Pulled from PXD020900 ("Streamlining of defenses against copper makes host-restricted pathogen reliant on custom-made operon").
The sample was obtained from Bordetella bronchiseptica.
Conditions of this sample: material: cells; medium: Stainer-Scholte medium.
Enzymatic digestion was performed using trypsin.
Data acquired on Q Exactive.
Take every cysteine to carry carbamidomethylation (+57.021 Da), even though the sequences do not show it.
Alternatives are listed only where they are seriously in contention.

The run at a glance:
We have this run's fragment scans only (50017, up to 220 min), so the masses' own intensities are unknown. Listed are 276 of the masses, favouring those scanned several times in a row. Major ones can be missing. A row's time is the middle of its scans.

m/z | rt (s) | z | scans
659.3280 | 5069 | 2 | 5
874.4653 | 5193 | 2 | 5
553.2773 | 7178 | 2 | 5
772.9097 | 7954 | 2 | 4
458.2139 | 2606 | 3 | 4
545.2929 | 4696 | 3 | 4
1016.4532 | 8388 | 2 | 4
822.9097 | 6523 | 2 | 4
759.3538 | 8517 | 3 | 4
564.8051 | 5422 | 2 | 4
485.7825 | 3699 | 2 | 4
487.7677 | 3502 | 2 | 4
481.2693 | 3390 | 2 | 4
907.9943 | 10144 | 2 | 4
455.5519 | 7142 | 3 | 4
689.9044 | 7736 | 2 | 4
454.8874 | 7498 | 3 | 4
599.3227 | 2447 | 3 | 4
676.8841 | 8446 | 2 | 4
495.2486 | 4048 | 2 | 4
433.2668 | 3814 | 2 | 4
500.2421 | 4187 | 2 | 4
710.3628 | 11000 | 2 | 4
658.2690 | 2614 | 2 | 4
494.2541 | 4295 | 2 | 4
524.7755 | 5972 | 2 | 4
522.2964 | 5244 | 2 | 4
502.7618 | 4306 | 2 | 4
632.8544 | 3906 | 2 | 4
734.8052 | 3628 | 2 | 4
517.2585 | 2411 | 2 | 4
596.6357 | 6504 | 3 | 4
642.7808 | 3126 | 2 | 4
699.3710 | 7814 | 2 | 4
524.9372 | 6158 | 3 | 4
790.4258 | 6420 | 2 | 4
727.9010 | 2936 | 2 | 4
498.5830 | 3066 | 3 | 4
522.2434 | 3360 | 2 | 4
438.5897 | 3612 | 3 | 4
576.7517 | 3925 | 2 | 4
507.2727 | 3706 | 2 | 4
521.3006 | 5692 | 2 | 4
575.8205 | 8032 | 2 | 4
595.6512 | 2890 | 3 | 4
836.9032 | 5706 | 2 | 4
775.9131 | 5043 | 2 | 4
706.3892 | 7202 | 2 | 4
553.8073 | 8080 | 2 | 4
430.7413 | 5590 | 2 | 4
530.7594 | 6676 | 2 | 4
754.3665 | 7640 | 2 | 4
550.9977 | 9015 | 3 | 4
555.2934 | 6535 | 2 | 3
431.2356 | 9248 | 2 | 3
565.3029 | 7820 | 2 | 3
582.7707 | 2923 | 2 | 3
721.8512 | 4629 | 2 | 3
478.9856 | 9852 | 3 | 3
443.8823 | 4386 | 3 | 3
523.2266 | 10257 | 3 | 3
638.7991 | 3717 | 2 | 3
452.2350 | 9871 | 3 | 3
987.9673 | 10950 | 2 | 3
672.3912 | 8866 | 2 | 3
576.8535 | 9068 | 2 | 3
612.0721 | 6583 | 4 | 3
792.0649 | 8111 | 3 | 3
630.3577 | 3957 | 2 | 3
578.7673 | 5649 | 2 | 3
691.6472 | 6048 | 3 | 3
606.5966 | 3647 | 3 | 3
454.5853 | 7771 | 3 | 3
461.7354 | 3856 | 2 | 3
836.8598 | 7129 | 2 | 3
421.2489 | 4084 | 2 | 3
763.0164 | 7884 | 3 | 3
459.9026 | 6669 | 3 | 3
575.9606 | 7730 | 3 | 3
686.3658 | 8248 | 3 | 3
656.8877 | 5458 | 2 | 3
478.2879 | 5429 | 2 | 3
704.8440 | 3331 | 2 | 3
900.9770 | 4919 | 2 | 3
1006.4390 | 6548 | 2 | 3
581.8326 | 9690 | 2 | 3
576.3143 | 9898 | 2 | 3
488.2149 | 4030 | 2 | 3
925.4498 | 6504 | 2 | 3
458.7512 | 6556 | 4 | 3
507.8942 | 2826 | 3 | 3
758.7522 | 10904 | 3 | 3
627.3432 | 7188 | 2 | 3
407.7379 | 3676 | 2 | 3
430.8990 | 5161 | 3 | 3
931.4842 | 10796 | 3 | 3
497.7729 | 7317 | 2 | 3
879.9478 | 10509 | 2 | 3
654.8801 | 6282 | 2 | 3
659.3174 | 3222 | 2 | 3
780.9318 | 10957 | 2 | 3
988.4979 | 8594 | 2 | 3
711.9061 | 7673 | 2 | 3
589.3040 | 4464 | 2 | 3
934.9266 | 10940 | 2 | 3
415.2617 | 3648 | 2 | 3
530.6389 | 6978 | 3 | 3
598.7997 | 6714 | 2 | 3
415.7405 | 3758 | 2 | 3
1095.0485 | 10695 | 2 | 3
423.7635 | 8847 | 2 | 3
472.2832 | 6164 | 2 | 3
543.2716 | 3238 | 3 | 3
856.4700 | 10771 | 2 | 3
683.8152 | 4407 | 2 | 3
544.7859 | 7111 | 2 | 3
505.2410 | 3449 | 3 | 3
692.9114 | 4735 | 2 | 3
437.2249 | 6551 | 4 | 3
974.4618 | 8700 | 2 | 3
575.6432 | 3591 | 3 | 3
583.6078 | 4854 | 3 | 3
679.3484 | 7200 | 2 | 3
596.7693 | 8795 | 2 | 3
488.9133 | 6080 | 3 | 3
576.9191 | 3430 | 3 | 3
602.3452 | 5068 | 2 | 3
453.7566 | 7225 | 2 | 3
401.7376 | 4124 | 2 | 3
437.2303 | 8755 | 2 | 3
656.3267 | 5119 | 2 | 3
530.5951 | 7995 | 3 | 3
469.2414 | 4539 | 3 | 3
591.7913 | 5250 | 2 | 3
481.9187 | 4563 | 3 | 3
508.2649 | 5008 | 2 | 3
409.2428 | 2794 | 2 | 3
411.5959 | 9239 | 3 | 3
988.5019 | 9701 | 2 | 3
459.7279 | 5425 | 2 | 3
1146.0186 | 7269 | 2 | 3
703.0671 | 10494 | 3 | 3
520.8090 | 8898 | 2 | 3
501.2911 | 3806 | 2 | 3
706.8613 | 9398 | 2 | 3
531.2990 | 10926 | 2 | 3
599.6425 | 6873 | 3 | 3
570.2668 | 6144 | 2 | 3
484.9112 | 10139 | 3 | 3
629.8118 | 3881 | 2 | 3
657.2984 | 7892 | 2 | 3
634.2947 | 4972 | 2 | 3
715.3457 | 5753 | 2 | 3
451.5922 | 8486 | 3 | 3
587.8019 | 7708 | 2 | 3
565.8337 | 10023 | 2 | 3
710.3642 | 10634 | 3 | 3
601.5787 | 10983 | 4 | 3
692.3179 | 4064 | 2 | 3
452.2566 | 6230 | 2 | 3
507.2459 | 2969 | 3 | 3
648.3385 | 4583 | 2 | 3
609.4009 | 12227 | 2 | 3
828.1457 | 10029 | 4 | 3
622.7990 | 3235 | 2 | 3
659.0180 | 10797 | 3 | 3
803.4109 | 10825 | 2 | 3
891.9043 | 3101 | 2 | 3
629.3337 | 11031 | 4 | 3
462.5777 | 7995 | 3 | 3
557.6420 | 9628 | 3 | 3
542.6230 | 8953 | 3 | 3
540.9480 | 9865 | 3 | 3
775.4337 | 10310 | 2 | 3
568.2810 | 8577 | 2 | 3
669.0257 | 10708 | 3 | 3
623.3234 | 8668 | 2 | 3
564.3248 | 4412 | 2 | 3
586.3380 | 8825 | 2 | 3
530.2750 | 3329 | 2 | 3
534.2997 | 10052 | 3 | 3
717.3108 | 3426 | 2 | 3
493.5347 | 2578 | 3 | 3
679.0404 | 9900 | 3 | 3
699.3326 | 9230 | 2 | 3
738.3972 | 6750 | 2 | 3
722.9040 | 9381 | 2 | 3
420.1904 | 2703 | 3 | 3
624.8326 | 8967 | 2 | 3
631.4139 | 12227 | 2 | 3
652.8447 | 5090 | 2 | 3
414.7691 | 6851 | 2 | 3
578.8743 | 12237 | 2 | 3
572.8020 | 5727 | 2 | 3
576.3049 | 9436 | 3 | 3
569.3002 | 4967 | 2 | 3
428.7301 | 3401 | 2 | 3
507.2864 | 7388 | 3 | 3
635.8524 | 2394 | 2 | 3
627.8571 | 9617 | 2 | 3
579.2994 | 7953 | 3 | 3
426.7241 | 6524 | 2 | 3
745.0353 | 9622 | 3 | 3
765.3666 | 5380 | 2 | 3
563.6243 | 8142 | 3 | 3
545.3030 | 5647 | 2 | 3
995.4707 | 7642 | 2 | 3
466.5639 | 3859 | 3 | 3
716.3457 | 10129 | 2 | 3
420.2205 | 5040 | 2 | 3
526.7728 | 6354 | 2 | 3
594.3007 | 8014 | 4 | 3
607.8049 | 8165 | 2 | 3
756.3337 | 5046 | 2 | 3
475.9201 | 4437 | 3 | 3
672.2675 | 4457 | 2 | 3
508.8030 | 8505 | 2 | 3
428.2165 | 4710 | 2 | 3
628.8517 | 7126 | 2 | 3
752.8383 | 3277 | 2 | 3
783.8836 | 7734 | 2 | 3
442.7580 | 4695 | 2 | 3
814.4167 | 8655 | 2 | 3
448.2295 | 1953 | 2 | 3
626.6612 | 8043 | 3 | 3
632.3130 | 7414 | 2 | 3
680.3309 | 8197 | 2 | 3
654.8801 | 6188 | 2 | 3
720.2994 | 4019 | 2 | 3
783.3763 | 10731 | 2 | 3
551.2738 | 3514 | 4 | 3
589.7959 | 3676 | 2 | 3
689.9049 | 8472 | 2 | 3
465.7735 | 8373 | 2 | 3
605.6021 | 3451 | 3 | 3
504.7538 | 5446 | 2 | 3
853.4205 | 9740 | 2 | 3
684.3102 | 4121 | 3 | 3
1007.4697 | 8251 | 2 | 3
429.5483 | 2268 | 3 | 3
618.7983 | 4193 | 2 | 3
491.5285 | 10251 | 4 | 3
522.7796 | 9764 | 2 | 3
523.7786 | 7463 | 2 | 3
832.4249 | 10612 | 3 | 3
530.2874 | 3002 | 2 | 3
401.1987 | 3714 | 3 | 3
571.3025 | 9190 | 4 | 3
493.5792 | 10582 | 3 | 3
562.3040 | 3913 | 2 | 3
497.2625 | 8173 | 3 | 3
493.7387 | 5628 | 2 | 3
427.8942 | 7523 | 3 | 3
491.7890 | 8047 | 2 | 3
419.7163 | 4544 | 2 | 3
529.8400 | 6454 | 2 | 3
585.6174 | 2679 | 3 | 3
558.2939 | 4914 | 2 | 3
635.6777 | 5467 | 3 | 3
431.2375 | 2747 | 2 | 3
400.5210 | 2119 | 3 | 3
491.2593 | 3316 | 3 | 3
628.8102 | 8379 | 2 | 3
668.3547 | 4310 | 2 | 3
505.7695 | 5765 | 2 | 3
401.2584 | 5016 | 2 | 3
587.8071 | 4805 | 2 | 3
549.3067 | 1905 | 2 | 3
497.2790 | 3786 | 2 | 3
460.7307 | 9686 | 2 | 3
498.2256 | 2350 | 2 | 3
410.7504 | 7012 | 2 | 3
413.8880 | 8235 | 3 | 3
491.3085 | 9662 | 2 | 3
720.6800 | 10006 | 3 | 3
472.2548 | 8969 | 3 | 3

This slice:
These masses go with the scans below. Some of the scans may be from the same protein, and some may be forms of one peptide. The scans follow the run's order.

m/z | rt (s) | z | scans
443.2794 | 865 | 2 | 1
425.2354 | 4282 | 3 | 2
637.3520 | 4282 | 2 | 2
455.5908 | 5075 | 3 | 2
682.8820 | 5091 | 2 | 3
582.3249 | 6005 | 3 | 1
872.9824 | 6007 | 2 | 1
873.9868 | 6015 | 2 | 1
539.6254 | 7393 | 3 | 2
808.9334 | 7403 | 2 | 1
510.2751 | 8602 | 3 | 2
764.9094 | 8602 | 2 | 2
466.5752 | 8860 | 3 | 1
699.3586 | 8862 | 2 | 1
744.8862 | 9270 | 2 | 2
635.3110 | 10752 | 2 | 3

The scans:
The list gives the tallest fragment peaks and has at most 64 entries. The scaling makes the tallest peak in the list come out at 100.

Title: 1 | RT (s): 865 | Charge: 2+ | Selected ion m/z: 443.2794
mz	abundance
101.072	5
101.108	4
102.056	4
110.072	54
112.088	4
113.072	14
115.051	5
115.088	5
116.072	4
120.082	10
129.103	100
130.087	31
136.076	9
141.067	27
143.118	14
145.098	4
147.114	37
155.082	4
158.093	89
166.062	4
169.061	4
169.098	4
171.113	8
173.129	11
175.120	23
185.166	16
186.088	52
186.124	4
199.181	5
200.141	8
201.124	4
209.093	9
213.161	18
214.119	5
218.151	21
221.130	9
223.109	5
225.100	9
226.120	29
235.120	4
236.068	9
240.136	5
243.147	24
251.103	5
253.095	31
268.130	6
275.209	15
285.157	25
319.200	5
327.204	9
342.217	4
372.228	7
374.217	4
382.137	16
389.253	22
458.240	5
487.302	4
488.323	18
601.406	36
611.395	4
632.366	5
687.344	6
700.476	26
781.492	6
Ion assignments: immonium K (101.108), y(1)-H2O+ (129.103), y(1)-NH3+ (130.087), y(1)+ (147.114), a(2)+ (158.093), b(2)-NH3+ (169.061), b(2)+ (186.088), b(3)-NH3+ (268.130), y(2)+ (275.209), b(3)+ (285.157), int LVN (327.204), int VNK (342.217), y(3)-NH3+ (372.228), y(3)+ (389.253), y(4)+ (488.323), y(5)+ (601.406), y(6)+ (700.476)
Interpretation: NAVLVNKK (0.99)

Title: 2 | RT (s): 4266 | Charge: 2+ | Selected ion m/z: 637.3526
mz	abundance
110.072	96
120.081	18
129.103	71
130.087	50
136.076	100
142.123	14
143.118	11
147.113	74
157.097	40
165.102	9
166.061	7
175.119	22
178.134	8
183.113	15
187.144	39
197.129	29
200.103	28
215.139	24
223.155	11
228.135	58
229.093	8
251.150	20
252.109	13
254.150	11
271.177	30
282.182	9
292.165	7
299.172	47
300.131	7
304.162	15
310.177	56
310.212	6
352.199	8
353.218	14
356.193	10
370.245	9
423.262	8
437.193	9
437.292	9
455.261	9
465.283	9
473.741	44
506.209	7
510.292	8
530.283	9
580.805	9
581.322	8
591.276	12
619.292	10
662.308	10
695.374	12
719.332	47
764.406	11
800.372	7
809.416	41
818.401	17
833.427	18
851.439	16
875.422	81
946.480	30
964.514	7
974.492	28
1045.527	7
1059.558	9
Ion assignments: immonium H (110.072), y(1)-H2O+ (129.103), y(1)-NH3+ (130.087), immonium Y (136.076), y(1)+ (147.113), a(2)+ (187.144), b(2)-H2O+ (197.129), b(2)+ (215.139), int LH-CO (223.155), int NN (229.093), int LH (251.150), int HN (252.109), y(2)-H2O+ (292.165), int NNA (300.131), y(2)+ (310.177), b(3)-H2O+ (310.212), int TLH (352.199), y(3)+ (423.262), b(4)+ (465.283), y(8)++ (473.741), y(4)+ (510.292), y(9)++ (530.283), y(10)++ (580.805), y(6)+ (695.374), b(7)+ (764.406), y(7)+ (809.416), b(8)-H2O+ (833.427), b(8)+ (851.439), y(8)+ (946.480), b(9)+ (964.514), y(9)+ (1059.558)
Interpretation: ITLHNNASLYK (0.90)
Another precursor seems to contribute: VGAAVGVGAGTEER [z=2] - b(2)+ (157.097), y(1)+ (175.119), b(3)+ (228.135), b(4)+ (299.172), y(2)+ (304.162), b(6)+ (455.261), y(5)+ (591.276), y(6)+ (662.308), y(7)+ (719.332), y(8)+ (818.401), y(9)+ (875.422), y(10)+ (974.492), y(11)+ (1045.527)

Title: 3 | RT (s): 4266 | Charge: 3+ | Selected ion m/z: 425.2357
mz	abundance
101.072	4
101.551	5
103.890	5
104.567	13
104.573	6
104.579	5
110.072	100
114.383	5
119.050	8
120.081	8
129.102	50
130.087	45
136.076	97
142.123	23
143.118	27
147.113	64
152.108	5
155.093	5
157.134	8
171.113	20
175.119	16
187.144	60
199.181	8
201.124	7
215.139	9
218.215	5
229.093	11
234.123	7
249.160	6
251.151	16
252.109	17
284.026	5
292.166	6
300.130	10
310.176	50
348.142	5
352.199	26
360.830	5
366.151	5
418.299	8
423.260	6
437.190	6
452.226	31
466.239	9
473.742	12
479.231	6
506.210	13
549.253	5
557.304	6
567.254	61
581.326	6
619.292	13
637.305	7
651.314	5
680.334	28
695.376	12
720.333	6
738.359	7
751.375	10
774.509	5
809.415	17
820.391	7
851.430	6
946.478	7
Same neutral mass as scan 2, in a different charge state and at about the same time. Recurring here: that scan's b(8)+, y(1)+, y(2)+, y(3)+, y(6)+, y(7)+, y(8)+ and y(8)++.
Ion assignments: immonium H (110.072), y(1)-H2O+ (129.102), y(1)-NH3+ (130.087), immonium Y (136.076), y(1)+ (147.113), a(2)+ (187.144), int SL (201.124), b(2)+ (215.139), int NN (229.093), int LH (251.151), int HN (252.109), y(2)-H2O+ (292.166), int NNA (300.130), y(2)+ (310.176), int TLH (352.199), int HNN (366.151), y(3)+ (423.260), int HNNA (437.190), int TLHN (466.239), y(8)++ (473.742), y(5)+ (581.326), y(6)+ (695.376), y(7)+ (809.415), b(8)+ (851.430), y(8)+ (946.478)
Interpretation: ITLHNNASLYK (0.99)

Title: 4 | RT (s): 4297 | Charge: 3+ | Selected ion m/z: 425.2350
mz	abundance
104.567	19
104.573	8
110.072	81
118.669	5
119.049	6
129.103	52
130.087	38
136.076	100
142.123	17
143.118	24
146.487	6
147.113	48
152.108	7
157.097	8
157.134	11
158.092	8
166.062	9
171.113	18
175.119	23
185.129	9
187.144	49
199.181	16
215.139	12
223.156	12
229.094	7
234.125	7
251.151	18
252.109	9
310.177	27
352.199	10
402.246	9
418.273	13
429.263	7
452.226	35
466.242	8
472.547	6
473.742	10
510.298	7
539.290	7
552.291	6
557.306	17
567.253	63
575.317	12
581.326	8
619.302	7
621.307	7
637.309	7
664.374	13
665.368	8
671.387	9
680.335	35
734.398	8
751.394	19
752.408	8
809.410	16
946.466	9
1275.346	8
The same precursor as scan 3. Recurring here: that scan's b(2)+, y(1)+, y(2)+, y(5)+, y(7)+, y(8)+ and y(8)++.
Ion assignments: immonium H (110.072), y(1)-H2O+ (129.103), y(1)-NH3+ (130.087), immonium Y (136.076), y(1)+ (147.113), a(2)+ (187.144), b(2)+ (215.139), y(2)+ (310.177), int TLH (352.199), int TLHN (466.242), y(8)++ (473.742), y(4)+ (510.298), y(5)+ (581.326), y(7)+ (809.410), y(8)+ (946.466)
Interpretation: ITLHNNASLYK (0.99)

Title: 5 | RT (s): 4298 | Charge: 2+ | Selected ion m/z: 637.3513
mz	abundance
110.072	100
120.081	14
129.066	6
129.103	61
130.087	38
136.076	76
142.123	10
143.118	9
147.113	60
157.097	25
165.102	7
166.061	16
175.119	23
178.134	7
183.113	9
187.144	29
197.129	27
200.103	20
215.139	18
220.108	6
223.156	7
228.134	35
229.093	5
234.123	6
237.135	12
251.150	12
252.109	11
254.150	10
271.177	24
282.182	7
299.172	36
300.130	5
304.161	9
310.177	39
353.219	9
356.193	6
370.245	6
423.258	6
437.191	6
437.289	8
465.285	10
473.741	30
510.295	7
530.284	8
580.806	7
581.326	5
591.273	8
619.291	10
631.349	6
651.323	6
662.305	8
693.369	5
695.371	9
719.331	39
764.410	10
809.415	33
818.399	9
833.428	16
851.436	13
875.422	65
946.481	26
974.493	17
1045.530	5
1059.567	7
The same precursor as scan 2. Shared peaks include scan 2's y(4)+, y(6)+, y(7)+, y(8)+, y(8)++, y(9)+, y(9)++ and y(10)++.
Ion assignments: immonium H (110.072), y(1)-H2O+ (129.103), y(1)-NH3+ (130.087), immonium Y (136.076), y(1)+ (147.113), a(2)+ (187.144), b(2)-H2O+ (197.129), b(2)+ (215.139), int LH-CO (223.156), int NN (229.093), int LH (251.150), int HN (252.109), int NNA (300.130), y(2)+ (310.177), y(3)+ (423.258), int HNNA (437.191), a(4)+ (437.289), b(4)+ (465.285), y(8)++ (473.741), y(4)+ (510.295), y(9)++ (530.284), y(10)++ (580.806), y(5)+ (581.326), b(6)+ (693.369), y(6)+ (695.371), b(7)+ (764.410), y(7)+ (809.415), b(8)-H2O+ (833.428), b(8)+ (851.436), y(8)+ (946.481), y(9)+ (1059.567)
Interpretation: ITLHNNASLYK (0.99)
Another precursor seems to contribute: VGAAVGVGAGTEER [z=2] - b(2)+ (157.097), y(1)+ (175.119), b(3)+ (228.134), b(4)+ (299.172), y(2)+ (304.161), y(5)+ (591.273), y(7)+ (719.331), y(8)+ (818.399), y(9)+ (875.422), y(10)+ (974.493), y(11)+ (1045.530)

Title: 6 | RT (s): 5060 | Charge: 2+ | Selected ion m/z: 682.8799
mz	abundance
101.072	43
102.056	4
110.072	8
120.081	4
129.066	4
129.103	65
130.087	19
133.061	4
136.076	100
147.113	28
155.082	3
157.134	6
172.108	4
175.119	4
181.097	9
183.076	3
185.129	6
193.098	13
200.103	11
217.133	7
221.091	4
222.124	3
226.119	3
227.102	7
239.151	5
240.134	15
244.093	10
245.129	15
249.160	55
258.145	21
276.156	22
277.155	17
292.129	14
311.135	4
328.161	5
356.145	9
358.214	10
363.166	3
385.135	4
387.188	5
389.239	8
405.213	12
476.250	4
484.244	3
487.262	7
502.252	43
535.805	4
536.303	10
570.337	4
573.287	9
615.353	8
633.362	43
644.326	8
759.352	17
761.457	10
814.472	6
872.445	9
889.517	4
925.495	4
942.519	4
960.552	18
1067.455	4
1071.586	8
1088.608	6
Ion assignments: immonium Q (101.072), immonium E (102.056), immonium F (120.081), y(1)-H2O+ (129.103), y(1)-NH3+ (130.087), immonium Y (136.076), y(1)+ (147.113), int QA-CO (172.108), int QA (200.103), int PF-CO (217.133), int PF (245.129), a(2)+ (249.160), y(2)-H2O+ (258.145), y(2)+ (276.156), b(2)+ (277.155), int YQ (292.129), int QAQ (328.161), int PFL (358.214), int YQA (363.166), y(3)+ (389.239), b(3)+ (405.213), b(4)+ (476.250), y(9)-H2O++ (535.805), y(4)+ (536.303), y(5)-H2O+ (615.353), y(5)+ (633.362), y(6)+ (761.457), y(7)+ (889.517), y(8)+ (960.552), y(9)+ (1088.608)
Interpretation: LYQAQKPFLEK (0.99)

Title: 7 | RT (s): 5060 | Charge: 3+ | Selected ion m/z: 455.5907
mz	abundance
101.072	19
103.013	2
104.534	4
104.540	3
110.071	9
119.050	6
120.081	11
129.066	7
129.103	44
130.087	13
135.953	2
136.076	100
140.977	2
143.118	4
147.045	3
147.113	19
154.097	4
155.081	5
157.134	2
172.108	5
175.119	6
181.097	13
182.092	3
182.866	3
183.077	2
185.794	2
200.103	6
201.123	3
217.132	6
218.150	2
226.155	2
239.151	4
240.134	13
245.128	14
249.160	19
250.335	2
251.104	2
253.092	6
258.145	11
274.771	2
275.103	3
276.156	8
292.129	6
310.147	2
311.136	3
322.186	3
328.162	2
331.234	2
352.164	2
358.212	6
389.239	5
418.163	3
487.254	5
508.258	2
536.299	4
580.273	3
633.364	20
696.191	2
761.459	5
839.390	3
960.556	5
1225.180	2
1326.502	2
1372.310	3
Same neutral mass as scan 6, at another charge and at about the same time. The peaks in common include that scan's y(1)+, y(2)+, y(3)+, y(4)+, y(5)+, y(6)+ and y(8)+.
Ion assignments: immonium Q (101.072), immonium F (120.081), y(1)-H2O+ (129.103), y(1)-NH3+ (130.087), immonium Y (136.076), y(1)+ (147.113), int QA-CO (172.108), int QA (200.103), int PF-CO (217.132), int KP (226.155), int PF (245.128), a(2)+ (249.160), y(2)-H2O+ (258.145), y(2)+ (276.156), int YQ (292.129), int QAQ (328.162), int PFL (358.212), y(3)+ (389.239), int PFLE (487.254), y(4)+ (536.299), y(5)+ (633.364), y(6)+ (761.459), y(8)+ (960.556)
Interpretation: LYQAQKPFLEK (0.99)

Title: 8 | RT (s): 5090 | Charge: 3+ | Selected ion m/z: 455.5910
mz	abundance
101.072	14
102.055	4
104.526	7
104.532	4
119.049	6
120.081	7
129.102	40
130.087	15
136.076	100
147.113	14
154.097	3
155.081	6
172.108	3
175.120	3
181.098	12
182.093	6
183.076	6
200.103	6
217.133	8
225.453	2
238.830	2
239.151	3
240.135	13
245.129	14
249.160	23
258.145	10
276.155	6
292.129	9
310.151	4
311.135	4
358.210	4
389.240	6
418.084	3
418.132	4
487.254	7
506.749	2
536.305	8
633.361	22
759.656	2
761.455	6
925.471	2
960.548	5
Same precursor as scan 7. The peaks in common include that scan's y(1)+, y(2)+, y(3)+, y(4)+, y(5)+, y(6)+ and y(8)+.
Ion assignments: immonium Q (101.072), immonium E (102.055), immonium F (120.081), y(1)-H2O+ (129.102), y(1)-NH3+ (130.087), immonium Y (136.076), y(1)+ (147.113), int QA-CO (172.108), int QA (200.103), int PF-CO (217.133), int PF (245.129), a(2)+ (249.160), y(2)-H2O+ (258.145), y(2)+ (276.155), int YQ (292.129), int PFL (358.210), y(3)+ (389.240), int PFLE (487.254), y(4)+ (536.305), y(5)+ (633.361), y(6)+ (761.455), y(8)+ (960.548)
Interpretation: LYQAQKPFLEK (0.99)

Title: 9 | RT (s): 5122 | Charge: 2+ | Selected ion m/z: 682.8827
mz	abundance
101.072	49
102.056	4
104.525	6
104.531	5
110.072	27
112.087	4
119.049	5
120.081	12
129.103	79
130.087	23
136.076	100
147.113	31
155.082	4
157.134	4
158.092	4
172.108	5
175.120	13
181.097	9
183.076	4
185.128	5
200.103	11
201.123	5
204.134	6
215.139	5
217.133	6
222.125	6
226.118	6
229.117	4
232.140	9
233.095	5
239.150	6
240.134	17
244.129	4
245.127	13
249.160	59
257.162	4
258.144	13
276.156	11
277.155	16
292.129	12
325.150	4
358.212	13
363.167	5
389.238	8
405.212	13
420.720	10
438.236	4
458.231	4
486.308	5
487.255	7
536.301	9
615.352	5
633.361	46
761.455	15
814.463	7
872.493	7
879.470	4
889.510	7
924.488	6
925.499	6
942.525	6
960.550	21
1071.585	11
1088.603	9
The same neutral mass as scan 8, in a different charge state. Shared peaks include scan 8's y(1)+, y(2)+, y(3)+, y(4)+, y(5)+, y(6)+ and y(8)+.
Ion assignments: immonium Q (101.072), immonium E (102.056), immonium F (120.081), y(1)-H2O+ (129.103), y(1)-NH3+ (130.087), immonium Y (136.076), y(1)+ (147.113), int QA-CO (172.108), int QA (200.103), int PF-CO (217.133), int PF (245.127), a(2)+ (249.160), int QK (257.162), y(2)-H2O+ (258.144), y(2)+ (276.156), b(2)+ (277.155), int YQ (292.129), int PFL (358.212), int YQA (363.167), y(3)+ (389.238), b(3)+ (405.212), b(4)-H2O+ (458.231), int KPFL (486.308), int PFLE (487.255), y(4)+ (536.301), y(5)-H2O+ (615.352), y(5)+ (633.361), y(6)+ (761.455), y(7)-NH3+ (872.493), y(7)+ (889.510), y(8)-H2O+ (942.525), y(8)+ (960.550), b(9)-H2O+ (1071.585), y(9)+ (1088.603)
Interpretation: LYQAQKPFLEK (0.99)

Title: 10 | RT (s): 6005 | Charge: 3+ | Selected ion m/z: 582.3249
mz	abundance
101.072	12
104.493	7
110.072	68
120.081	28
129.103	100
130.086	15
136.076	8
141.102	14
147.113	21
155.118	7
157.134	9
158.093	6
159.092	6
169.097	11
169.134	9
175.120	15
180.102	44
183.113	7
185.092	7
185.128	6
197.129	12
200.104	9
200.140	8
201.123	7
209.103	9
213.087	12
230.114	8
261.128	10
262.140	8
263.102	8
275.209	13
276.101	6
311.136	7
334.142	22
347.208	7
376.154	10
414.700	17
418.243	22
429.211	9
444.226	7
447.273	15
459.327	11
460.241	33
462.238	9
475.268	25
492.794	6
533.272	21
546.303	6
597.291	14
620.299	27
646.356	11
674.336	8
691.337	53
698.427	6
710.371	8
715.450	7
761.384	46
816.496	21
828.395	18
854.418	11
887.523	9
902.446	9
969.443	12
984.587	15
Ion assignments: immonium Q (101.072), immonium F (120.081), y(1)-H2O+ (129.103), y(1)-NH3+ (130.086), y(1)+ (147.113), b(2)-NH3+ (183.113), b(2)+ (200.140), y(2)+ (275.209), int AFD (334.142), b(3)+ (347.208), int ATQQ (429.211), b(4)-H2O+ (444.226), y(4)+ (459.327), b(4)+ (462.238), y(9)++ (492.794), b(5)+ (533.272), b(6)+ (646.356), y(6)-NH3+ (698.427), y(6)+ (715.450), b(7)+ (761.384), y(7)+ (816.496), y(8)+ (887.523), y(9)+ (984.587)
Interpretation: KAFDALDPATQQALKK (0.99)
Another precursor seems to contribute: LM[Oxidation]DIVDPTDK [z=2] - b(2)+ (261.128), y(2)+ (262.140), b(3)+ (376.154), y(4)+ (460.241), y(6)+ (674.336), y(8)+ (902.446)

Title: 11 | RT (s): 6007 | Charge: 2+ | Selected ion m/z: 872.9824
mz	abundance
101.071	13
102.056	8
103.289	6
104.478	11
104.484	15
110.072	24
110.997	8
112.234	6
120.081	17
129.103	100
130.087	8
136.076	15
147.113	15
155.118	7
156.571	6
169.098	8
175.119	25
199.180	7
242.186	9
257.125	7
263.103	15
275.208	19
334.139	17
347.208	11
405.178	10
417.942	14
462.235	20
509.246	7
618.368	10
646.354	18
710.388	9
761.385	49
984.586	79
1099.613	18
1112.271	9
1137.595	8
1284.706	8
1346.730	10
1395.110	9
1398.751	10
The same neutral mass as scan 10, in a different charge state and at about the same time. The peaks in common include that scan's b(3)+, b(4)+, b(6)+, b(7)+, y(1)+, y(2)+ and y(9)+.
Ion assignments: immonium Q (101.071), immonium F (120.081), y(1)-H2O+ (129.103), y(1)-NH3+ (130.087), y(1)+ (147.113), y(2)+ (275.208), int AFD (334.139), b(3)+ (347.208), int AFDA (405.178), b(4)+ (462.235), b(6)+ (646.354), b(7)+ (761.385), y(9)+ (984.586), y(10)+ (1099.613), y(13)+ (1398.751)
Interpretation: KAFDALDPATQQALKK (0.90)

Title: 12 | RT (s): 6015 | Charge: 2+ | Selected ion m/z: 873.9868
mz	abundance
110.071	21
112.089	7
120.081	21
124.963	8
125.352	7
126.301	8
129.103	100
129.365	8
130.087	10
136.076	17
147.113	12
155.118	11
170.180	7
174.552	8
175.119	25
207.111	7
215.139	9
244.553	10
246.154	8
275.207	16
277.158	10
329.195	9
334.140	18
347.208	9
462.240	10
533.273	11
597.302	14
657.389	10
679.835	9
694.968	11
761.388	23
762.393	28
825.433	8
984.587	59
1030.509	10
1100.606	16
Ion assignments: immonium F (120.081), y(1)-H2O+ (129.103), y(1)-NH3+ (130.087), y(1)+ (147.113), y(2)+ (275.207), b(3)-H2O+ (329.195), int AFD (334.140), b(3)+ (347.208), b(4)+ (462.240), b(5)+ (533.273), int PATQQA (597.302), b(7)+ (761.388), b(7)+ M+1 (762.393), y(9)+ (984.587), b(10)+ (1030.509)
Interpretation: KAFDALDPATQQALKK at M+2 (0.90)

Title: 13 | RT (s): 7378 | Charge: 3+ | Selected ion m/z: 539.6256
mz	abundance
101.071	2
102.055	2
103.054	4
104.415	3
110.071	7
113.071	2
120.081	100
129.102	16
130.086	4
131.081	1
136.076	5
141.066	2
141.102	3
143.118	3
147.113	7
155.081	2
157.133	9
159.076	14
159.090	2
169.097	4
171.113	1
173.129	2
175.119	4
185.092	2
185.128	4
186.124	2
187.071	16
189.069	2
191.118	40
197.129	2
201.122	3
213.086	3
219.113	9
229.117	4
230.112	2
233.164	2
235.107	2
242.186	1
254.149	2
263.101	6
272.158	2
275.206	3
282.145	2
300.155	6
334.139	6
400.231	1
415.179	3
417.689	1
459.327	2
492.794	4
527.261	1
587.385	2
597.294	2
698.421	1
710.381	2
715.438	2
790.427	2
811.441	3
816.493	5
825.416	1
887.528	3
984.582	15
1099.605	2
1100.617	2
Against scan 11, this peptide measures about 128.10 Da lighter. Recurring here: scan 11's y(1)+, y(2)+, y(9)+ and y(10)+. Shifted by that mass: scan 11's b(3)+ to 219.113 (b(2)+ here), b(4)+ to 334.139 (b(3)+ here).
Ion assignments: immonium Q (101.071), immonium F (120.081), y(1)-H2O+ (129.102), y(1)-NH3+ (130.086), int PA-CO (141.102), y(1)+ (147.113), int AL-CO (157.133), int DA-CO (159.076), int PA (169.097), int DP-CO (185.092), int AL (185.128), int DA (187.071), a(2)+ (191.118), int LD-CO (201.122), int DP (213.086), b(2)+ (219.113), int LD (229.117), int TQ (230.112), int FD-CO (235.107), int LK (242.186), int FD (263.101), y(2)+ (275.206), int DAL (300.155), b(3)+ (334.139), int DALD (415.179), y(4)+ (459.327), y(9)++ (492.794), y(5)+ (587.385), int PATQQA (597.294), y(6)-NH3+ (698.421), y(6)+ (715.438), y(7)+ (816.493), y(8)+ (887.528), y(9)+ (984.582), y(10)+ (1099.605), y(10)+ M+1 (1100.617)
Interpretation: AFDALDPATQQALKK (0.99)

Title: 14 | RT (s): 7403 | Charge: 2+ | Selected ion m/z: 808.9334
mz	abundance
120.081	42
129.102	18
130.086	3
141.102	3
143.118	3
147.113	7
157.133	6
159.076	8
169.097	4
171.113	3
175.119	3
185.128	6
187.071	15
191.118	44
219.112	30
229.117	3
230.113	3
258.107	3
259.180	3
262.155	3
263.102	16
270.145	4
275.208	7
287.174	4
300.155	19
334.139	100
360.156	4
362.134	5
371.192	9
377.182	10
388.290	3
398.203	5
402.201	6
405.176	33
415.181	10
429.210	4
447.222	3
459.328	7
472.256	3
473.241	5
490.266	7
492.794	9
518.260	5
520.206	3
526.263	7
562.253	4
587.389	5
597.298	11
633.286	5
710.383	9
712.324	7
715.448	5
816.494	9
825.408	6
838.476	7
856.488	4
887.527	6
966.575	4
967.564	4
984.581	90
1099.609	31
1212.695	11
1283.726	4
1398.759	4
The same neutral mass as scan 13, in a different charge state and at about the same time. Recurring here: scan 13's y(4)+, y(5)+, y(6)+, y(7)+, y(8)+, y(9)+, y(9)++ and y(10)+.
Ion assignments: immonium F (120.081), y(1)-H2O+ (129.102), y(1)-NH3+ (130.086), int PA-CO (141.102), y(1)+ (147.113), int AL-CO (157.133), int DA-CO (159.076), int PA (169.097), int AL (185.128), int DA (187.071), a(2)+ (191.118), b(2)+ (219.112), int LD (229.117), int TQ (230.113), int FD (263.102), int PAT (270.145), y(2)+ (275.208), int DAL (300.155), b(3)+ (334.139), a(4)+ (377.182), y(3)+ (388.290), int PATQ (398.203), b(4)+ (405.176), int DALD (415.181), int ATQQ (429.210), int FDAL (447.222), y(4)+ (459.328), a(5)+ (490.266), y(9)++ (492.794), b(5)+ (518.260), int PATQQ (526.263), y(5)+ (587.389), int PATQQA (597.298), b(6)+ (633.286), b(7)-H2O+ (712.324), y(6)+ (715.448), y(7)+ (816.494), y(8)+ (887.527), y(9)-H2O+ (966.575), y(9)-NH3+ (967.564), y(9)+ (984.581), y(10)+ (1099.609), y(11)+ (1212.695), y(12)+ (1283.726), y(13)+ (1398.759)
Interpretation: AFDALDPATQQALKK (0.99)

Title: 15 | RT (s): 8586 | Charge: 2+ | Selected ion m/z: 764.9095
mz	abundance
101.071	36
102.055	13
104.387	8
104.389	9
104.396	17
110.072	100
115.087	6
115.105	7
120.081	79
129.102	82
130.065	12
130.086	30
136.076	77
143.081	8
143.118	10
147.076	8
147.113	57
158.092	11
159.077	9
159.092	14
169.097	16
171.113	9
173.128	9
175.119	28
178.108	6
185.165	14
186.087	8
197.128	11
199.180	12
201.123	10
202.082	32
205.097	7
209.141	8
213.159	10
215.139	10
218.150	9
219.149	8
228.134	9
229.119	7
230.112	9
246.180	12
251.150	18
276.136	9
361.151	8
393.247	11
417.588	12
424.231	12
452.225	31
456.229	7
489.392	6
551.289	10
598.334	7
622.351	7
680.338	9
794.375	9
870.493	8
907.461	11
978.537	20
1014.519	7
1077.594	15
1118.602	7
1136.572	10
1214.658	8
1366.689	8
Ion assignments: immonium Q (101.071), immonium E (102.055), immonium H (110.072), immonium F (120.081), y(1)-H2O+ (129.102), y(1)-NH3+ (130.086), y(1)+ (147.113), int LT-H2O (197.128), int VE-CO (201.123), b(2)+ (202.082), int LT (215.139), int NL (228.134), int VE (229.119), int TQ (230.112), y(2)+ (246.180), int LH (251.150), int QF (276.136), y(3)+ (393.247), a(4)+ (424.231), b(4)+ (452.225), b(5)+ (551.289), y(5)+ (622.351), b(6)+ (680.338), b(7)+ (794.375), b(8)+ (907.461), y(8)+ (978.537), y(9)+ (1077.594), b(10)+ (1136.572), y(10)+ (1214.658)
Interpretation: SNLHVENLTQFVK (0.99)

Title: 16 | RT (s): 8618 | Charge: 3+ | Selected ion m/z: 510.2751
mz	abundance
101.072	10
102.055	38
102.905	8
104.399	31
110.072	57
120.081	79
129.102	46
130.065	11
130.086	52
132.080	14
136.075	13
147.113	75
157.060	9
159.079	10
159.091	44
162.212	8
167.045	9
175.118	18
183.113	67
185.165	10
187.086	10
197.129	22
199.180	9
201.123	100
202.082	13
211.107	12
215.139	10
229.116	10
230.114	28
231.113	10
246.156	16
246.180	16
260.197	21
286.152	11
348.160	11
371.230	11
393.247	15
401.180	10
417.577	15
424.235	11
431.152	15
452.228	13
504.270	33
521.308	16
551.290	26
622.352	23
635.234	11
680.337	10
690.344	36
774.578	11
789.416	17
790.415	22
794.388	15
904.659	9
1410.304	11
The same neutral mass as scan 15, in a different charge state. Shared peaks include that scan's b(4)+, b(5)+, b(6)+, b(7)+, y(1)+, y(2)+, y(3)+ and y(5)+.
Ion assignments: immonium Q (101.072), immonium E (102.055), immonium H (110.072), immonium F (120.081), y(1)-H2O+ (129.102), y(1)-NH3+ (130.086), y(1)+ (147.113), y(3)++ (197.129), b(2)+ (202.082), y(2)+ (246.180), y(3)+ (393.247), b(4)+ (452.228), precursor-H2O+++ (504.270), y(4)+ (521.308), b(5)+ (551.290), y(5)+ (622.352), b(6)+ (680.337), b(7)+ (794.388)
Interpretation: SNLHVENLTQFVK (0.99)

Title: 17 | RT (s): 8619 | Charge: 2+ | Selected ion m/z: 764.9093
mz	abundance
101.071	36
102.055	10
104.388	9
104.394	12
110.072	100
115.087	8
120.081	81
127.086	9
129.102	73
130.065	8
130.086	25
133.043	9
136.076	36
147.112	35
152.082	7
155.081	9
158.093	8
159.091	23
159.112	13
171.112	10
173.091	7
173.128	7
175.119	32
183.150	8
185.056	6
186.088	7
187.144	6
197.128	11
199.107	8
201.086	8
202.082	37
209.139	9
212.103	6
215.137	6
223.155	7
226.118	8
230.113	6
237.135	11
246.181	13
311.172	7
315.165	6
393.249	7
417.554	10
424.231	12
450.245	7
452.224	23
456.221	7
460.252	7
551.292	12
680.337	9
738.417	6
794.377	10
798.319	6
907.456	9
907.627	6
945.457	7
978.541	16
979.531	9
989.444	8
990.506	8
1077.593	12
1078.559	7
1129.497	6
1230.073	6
Same precursor as scan 15. Shared peaks include that scan's b(5)+, b(6)+, b(7)+, b(8)+, y(1)+, y(2)+, y(3)+ and y(9)+.
Ion assignments: immonium Q (101.071), immonium E (102.055), immonium H (110.072), immonium F (120.081), y(1)-H2O+ (129.102), y(1)-NH3+ (130.086), y(1)+ (147.112), b(2)-NH3+ (185.056), int LT-CO (187.144), int LT-H2O (197.128), b(2)+ (202.082), int HV-CO (209.139), int TQ-H2O (212.103), int LT (215.137), int TQ (230.113), int HV (237.135), y(2)+ (246.181), b(3)+ (315.165), y(3)+ (393.249), a(4)+ (424.231), b(4)+ (452.224), b(5)+ (551.292), b(6)+ (680.337), b(7)+ (794.377), b(8)+ (907.456), b(9)-H2O+ (990.506), y(9)+ (1077.593)
Interpretation: SNLHVENLTQFVK (0.99)

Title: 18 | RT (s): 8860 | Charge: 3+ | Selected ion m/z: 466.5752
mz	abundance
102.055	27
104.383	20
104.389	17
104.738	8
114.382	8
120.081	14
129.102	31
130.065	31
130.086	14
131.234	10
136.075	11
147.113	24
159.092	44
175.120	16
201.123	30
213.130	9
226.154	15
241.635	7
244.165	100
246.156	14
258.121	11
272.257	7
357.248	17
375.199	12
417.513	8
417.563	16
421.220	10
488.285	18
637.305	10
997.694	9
Ion assignments: immonium E (102.055), immonium F (120.081), y(1)-H2O+ (129.102), y(1)-NH3+ (130.086), immonium Y (136.075), y(1)+ (147.113), immonium W (159.092), y(2)-H2O+ (226.154), y(2)+ (244.165), int AW (258.121), y(3)+ (357.248), b(3)-H2O+ (421.220), b(5)-H2O+ (637.305)
Interpretation: KFYDTEAWLPK (0.90)

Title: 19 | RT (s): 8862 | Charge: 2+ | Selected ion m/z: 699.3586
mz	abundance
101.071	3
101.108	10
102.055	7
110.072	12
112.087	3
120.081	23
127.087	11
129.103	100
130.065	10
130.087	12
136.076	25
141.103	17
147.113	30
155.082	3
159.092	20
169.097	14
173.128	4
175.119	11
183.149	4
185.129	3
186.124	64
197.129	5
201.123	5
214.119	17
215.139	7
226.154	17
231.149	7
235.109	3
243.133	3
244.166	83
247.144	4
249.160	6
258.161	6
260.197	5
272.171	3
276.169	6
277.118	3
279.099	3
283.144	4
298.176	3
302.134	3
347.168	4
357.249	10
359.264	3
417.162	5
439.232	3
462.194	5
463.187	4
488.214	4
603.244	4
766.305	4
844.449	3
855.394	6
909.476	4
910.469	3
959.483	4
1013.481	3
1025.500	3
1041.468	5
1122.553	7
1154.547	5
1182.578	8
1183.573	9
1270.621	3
Same neutral mass as scan 18, at another charge and at about the same time. Shared peaks include scan 18's y(1)+, y(2)+ and y(3)+.
Ion assignments: a(1)+ (101.108), immonium E (102.055), immonium F (120.081), y(1)-H2O+ (129.103), y(1)-NH3+ (130.087), immonium Y (136.076), y(1)+ (147.113), immonium W (159.092), y(2)-H2O+ (226.154), y(2)+ (244.166), b(2)-H2O+ (258.161), b(2)+ (276.169), int TEA (302.134), y(3)+ (357.249), int DTEA (417.162), b(3)+ (439.232), int TEAW (488.214), y(7)+ (844.449), b(7)+ (855.394), y(8)+ (959.483), b(8)+ (1041.468), y(9)+ (1122.553), b(9)+ (1154.547)
Interpretation: KFYDTEAWLPK (0.99)

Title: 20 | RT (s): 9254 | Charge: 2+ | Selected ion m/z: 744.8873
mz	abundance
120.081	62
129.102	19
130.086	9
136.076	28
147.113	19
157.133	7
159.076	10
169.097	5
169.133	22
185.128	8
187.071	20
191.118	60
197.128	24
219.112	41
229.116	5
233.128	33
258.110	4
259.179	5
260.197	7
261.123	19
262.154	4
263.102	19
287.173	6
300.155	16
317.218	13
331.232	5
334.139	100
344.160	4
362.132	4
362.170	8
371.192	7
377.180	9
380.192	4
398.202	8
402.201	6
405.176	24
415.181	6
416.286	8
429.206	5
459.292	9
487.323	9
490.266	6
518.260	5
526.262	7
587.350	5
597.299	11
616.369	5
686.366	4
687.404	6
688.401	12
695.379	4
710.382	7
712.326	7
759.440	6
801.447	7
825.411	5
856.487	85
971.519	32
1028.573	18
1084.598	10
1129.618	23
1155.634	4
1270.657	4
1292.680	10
Compared with scan 14, the neutral mass is about 128.09 Da lighter. The peaks in common include that scan's b(2)+, b(3)+, b(4)+, b(5)+ and y(1)+. Moved by the same mass: scan 14's y(3)+ to 260.197 (y(2)+ here), y(4)+ to 331.232 (y(3)+ here), y(5)+ to 459.292 (y(4)+ here), y(6)+ to 587.350 (y(5)+ here), y(7)+ to 688.401 (y(6)+ here).
Ion assignments: immonium F (120.081), y(1)-H2O+ (129.102), y(1)-NH3+ (130.086), y(1)+ (147.113), int AL-CO (157.133), int DA-CO (159.076), int PA (169.097), int AL (185.128), int DA (187.071), a(2)+ (191.118), b(2)+ (219.112), int LD (229.116), y(2)+ (260.197), int FD (263.102), int DAL (300.155), y(3)+ (331.232), b(3)+ (334.139), a(4)+ (377.180), int PATQ (398.202), b(4)+ (405.176), int DALD (415.181), int ATQQ (429.206), y(4)+ (459.292), a(5)+ (490.266), b(5)+ (518.260), int PATQQ (526.262), y(5)+ (587.350), int PATQQA (597.299), y(6)+ (688.401), b(7)-H2O+ (712.326), y(7)+ (759.440), y(8)+ (856.487), y(9)+ (971.519), y(10)+ (1084.598), y(11)+ (1155.634), y(12)+ (1270.657)
Interpretation: AFDALDPATQQALK (0.99)
Another precursor seems to contribute: VPYTGGLNAEAVGLK [z=2] - b(2)+ (197.128), y(3)+ (317.218), y(4)+ (416.286), y(5)+ (487.323), y(6)+ (616.369), y(7)+ (687.404), y(8)+ (801.447), y(11)+ (1028.573), y(12)+ (1129.618), y(13)+ (1292.680)

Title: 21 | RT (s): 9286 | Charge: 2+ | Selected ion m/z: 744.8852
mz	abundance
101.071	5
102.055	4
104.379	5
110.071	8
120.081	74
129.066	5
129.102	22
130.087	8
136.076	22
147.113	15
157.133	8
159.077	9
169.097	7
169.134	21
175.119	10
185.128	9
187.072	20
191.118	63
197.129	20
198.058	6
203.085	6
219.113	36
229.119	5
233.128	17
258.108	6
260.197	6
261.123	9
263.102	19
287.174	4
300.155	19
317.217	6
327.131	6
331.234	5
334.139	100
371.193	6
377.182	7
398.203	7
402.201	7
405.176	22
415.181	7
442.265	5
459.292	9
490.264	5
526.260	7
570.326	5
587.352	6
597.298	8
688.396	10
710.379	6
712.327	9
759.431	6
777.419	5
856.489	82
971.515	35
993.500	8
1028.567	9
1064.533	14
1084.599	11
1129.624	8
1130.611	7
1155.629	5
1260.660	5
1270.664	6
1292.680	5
Same precursor as scan 20. Shared peaks include that scan's y(5)+, y(6)+, y(7)+, y(8)+, y(9)+, y(10)+, y(11)+ and y(12)+.
Ion assignments: immonium Q (101.071), immonium F (120.081), y(1)-H2O+ (129.102), y(1)-NH3+ (130.087), y(1)+ (147.113), int AL-CO (157.133), int DA-CO (159.077), int PA (169.097), int AL (185.128), int DA (187.072), a(2)+ (191.118), b(2)+ (219.113), int LD (229.119), y(2)+ (260.197), int FD (263.102), int DAL (300.155), y(3)+ (331.234), b(3)+ (334.139), a(4)+ (377.182), int PATQ (398.203), b(4)+ (405.176), int DALD (415.181), y(4)-NH3+ (442.265), y(4)+ (459.292), int PATQQ (526.260), y(5)-NH3+ (570.326), y(5)+ (587.352), int PATQQA (597.298), y(6)+ (688.396), b(7)-H2O+ (712.327), y(7)+ (759.431), y(8)+ (856.489), y(9)+ (971.515), y(10)+ (1084.599), y(11)+ (1155.629), y(12)+ (1270.664)
Interpretation: AFDALDPATQQALK (0.99)

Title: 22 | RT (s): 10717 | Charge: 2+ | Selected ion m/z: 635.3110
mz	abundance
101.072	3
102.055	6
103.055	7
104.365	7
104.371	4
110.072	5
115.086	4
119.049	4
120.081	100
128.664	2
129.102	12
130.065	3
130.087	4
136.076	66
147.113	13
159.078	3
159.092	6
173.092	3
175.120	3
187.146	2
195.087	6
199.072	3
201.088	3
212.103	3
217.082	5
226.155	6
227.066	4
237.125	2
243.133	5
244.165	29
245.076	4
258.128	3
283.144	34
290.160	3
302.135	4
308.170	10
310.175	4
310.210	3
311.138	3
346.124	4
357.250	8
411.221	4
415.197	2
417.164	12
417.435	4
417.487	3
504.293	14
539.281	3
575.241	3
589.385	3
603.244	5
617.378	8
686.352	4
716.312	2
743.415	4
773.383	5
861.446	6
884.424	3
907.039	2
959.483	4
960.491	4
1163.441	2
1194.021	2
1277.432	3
Relative to scan 19, this peptide measures about 128.10 Da lighter. Recurring here: scan 19's y(1)+, y(2)+, y(3)+ and y(8)+. Shifted by that mass: that scan's b(3)+ to 311.138 (b(2)+ here).
Ion assignments: immonium E (102.055), immonium F (120.081), y(1)-H2O+ (129.102), y(1)-NH3+ (130.087), immonium Y (136.076), y(1)+ (147.113), immonium W (159.092), int EA-CO (173.092), int DT-H2O (199.072), int EA (201.088), int DT (217.082), y(2)-H2O+ (226.155), y(2)+ (244.165), a(2)+ (283.144), int TEA (302.135), b(2)+ (311.138), int DTE (346.124), y(3)+ (357.250), int DTEA (417.164), y(6)+ (743.415), y(8)+ (959.483), y(8)+ M+1 (960.491)
Interpretation: FYDTEAWLPK (0.99)

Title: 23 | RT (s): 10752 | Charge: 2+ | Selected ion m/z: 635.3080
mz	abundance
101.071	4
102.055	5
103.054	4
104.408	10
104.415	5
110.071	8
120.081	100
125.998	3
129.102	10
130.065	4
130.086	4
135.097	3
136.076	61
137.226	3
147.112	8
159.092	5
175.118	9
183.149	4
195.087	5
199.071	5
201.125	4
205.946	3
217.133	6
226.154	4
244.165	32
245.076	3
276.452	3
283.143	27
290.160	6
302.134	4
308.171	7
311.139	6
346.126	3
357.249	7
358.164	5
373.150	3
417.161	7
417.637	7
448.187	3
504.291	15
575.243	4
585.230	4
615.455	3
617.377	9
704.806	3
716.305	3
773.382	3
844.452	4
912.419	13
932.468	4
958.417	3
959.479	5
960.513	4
Same precursor as scan 22. Recurring here: scan 22's b(2)+, y(1)+, y(2)+, y(3)+ and y(8)+.
Ion assignments: immonium E (102.055), immonium F (120.081), y(1)-H2O+ (129.102), y(1)-NH3+ (130.086), immonium Y (136.076), y(1)+ (147.112), immonium W (159.092), y(2)-H2O+ (226.154), y(2)+ (244.165), a(2)+ (283.143), int TEA (302.134), b(2)+ (311.139), y(3)+ (357.249), int DTEA (417.161), y(7)+ (844.452), y(8)+ (959.479)
Interpretation: FYDTEAWLPK (0.99)

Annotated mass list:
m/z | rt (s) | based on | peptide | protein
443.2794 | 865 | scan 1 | NAVLVNKK | Exported protein (A0A0H3LNM5)
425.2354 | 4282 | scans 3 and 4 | ITLHNNASLYK | Exported protein (A0A0H3LNM5)
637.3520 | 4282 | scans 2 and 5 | ITLHNNASLYK | Exported protein (A0A0H3LNM5)
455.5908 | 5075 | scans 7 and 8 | LYQAQKPFLEK | Exported protein (A0A0H3LNM5)
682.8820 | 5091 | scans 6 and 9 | LYQAQKPFLEK | Exported protein (A0A0H3LNM5)
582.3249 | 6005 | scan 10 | KAFDALDPATQQALKK | Exported protein (A0A0H3LNM5)
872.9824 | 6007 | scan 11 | KAFDALDPATQQALKK | Exported protein (A0A0H3LNM5)
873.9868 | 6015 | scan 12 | KAFDALDPATQQALKK at M+2 | Exported protein (A0A0H3LNM5)
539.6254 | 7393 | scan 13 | AFDALDPATQQALKK | Exported protein (A0A0H3LNM5)
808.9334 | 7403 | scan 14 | AFDALDPATQQALKK | Exported protein (A0A0H3LNM5)
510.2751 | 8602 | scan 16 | SNLHVENLTQFVK | Exported protein (A0A0H3LNM5)
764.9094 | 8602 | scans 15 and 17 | SNLHVENLTQFVK | Exported protein (A0A0H3LNM5)
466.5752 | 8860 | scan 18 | KFYDTEAWLPK | Exported protein (A0A0H3LNM5)
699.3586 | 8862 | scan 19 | KFYDTEAWLPK | Exported protein (A0A0H3LNM5)
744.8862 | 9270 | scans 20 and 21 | AFDALDPATQQALK | Exported protein (A0A0H3LNM5)
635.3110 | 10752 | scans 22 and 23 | FYDTEAWLPK | Exported protein (A0A0H3LNM5)

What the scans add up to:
- Scans 1, 2, 3, 4, 5, 6, 7, 8, 9, 10, 11, 12, 13, 14, 15, 16, 17, 18, 19, 20, 21, 22 and 23: 9 peptides of Exported protein (BB2985, A0A0H3LNM5). These scans cover residues 72-84, 96-106, 154-164 and 257-290 of its 361 residues.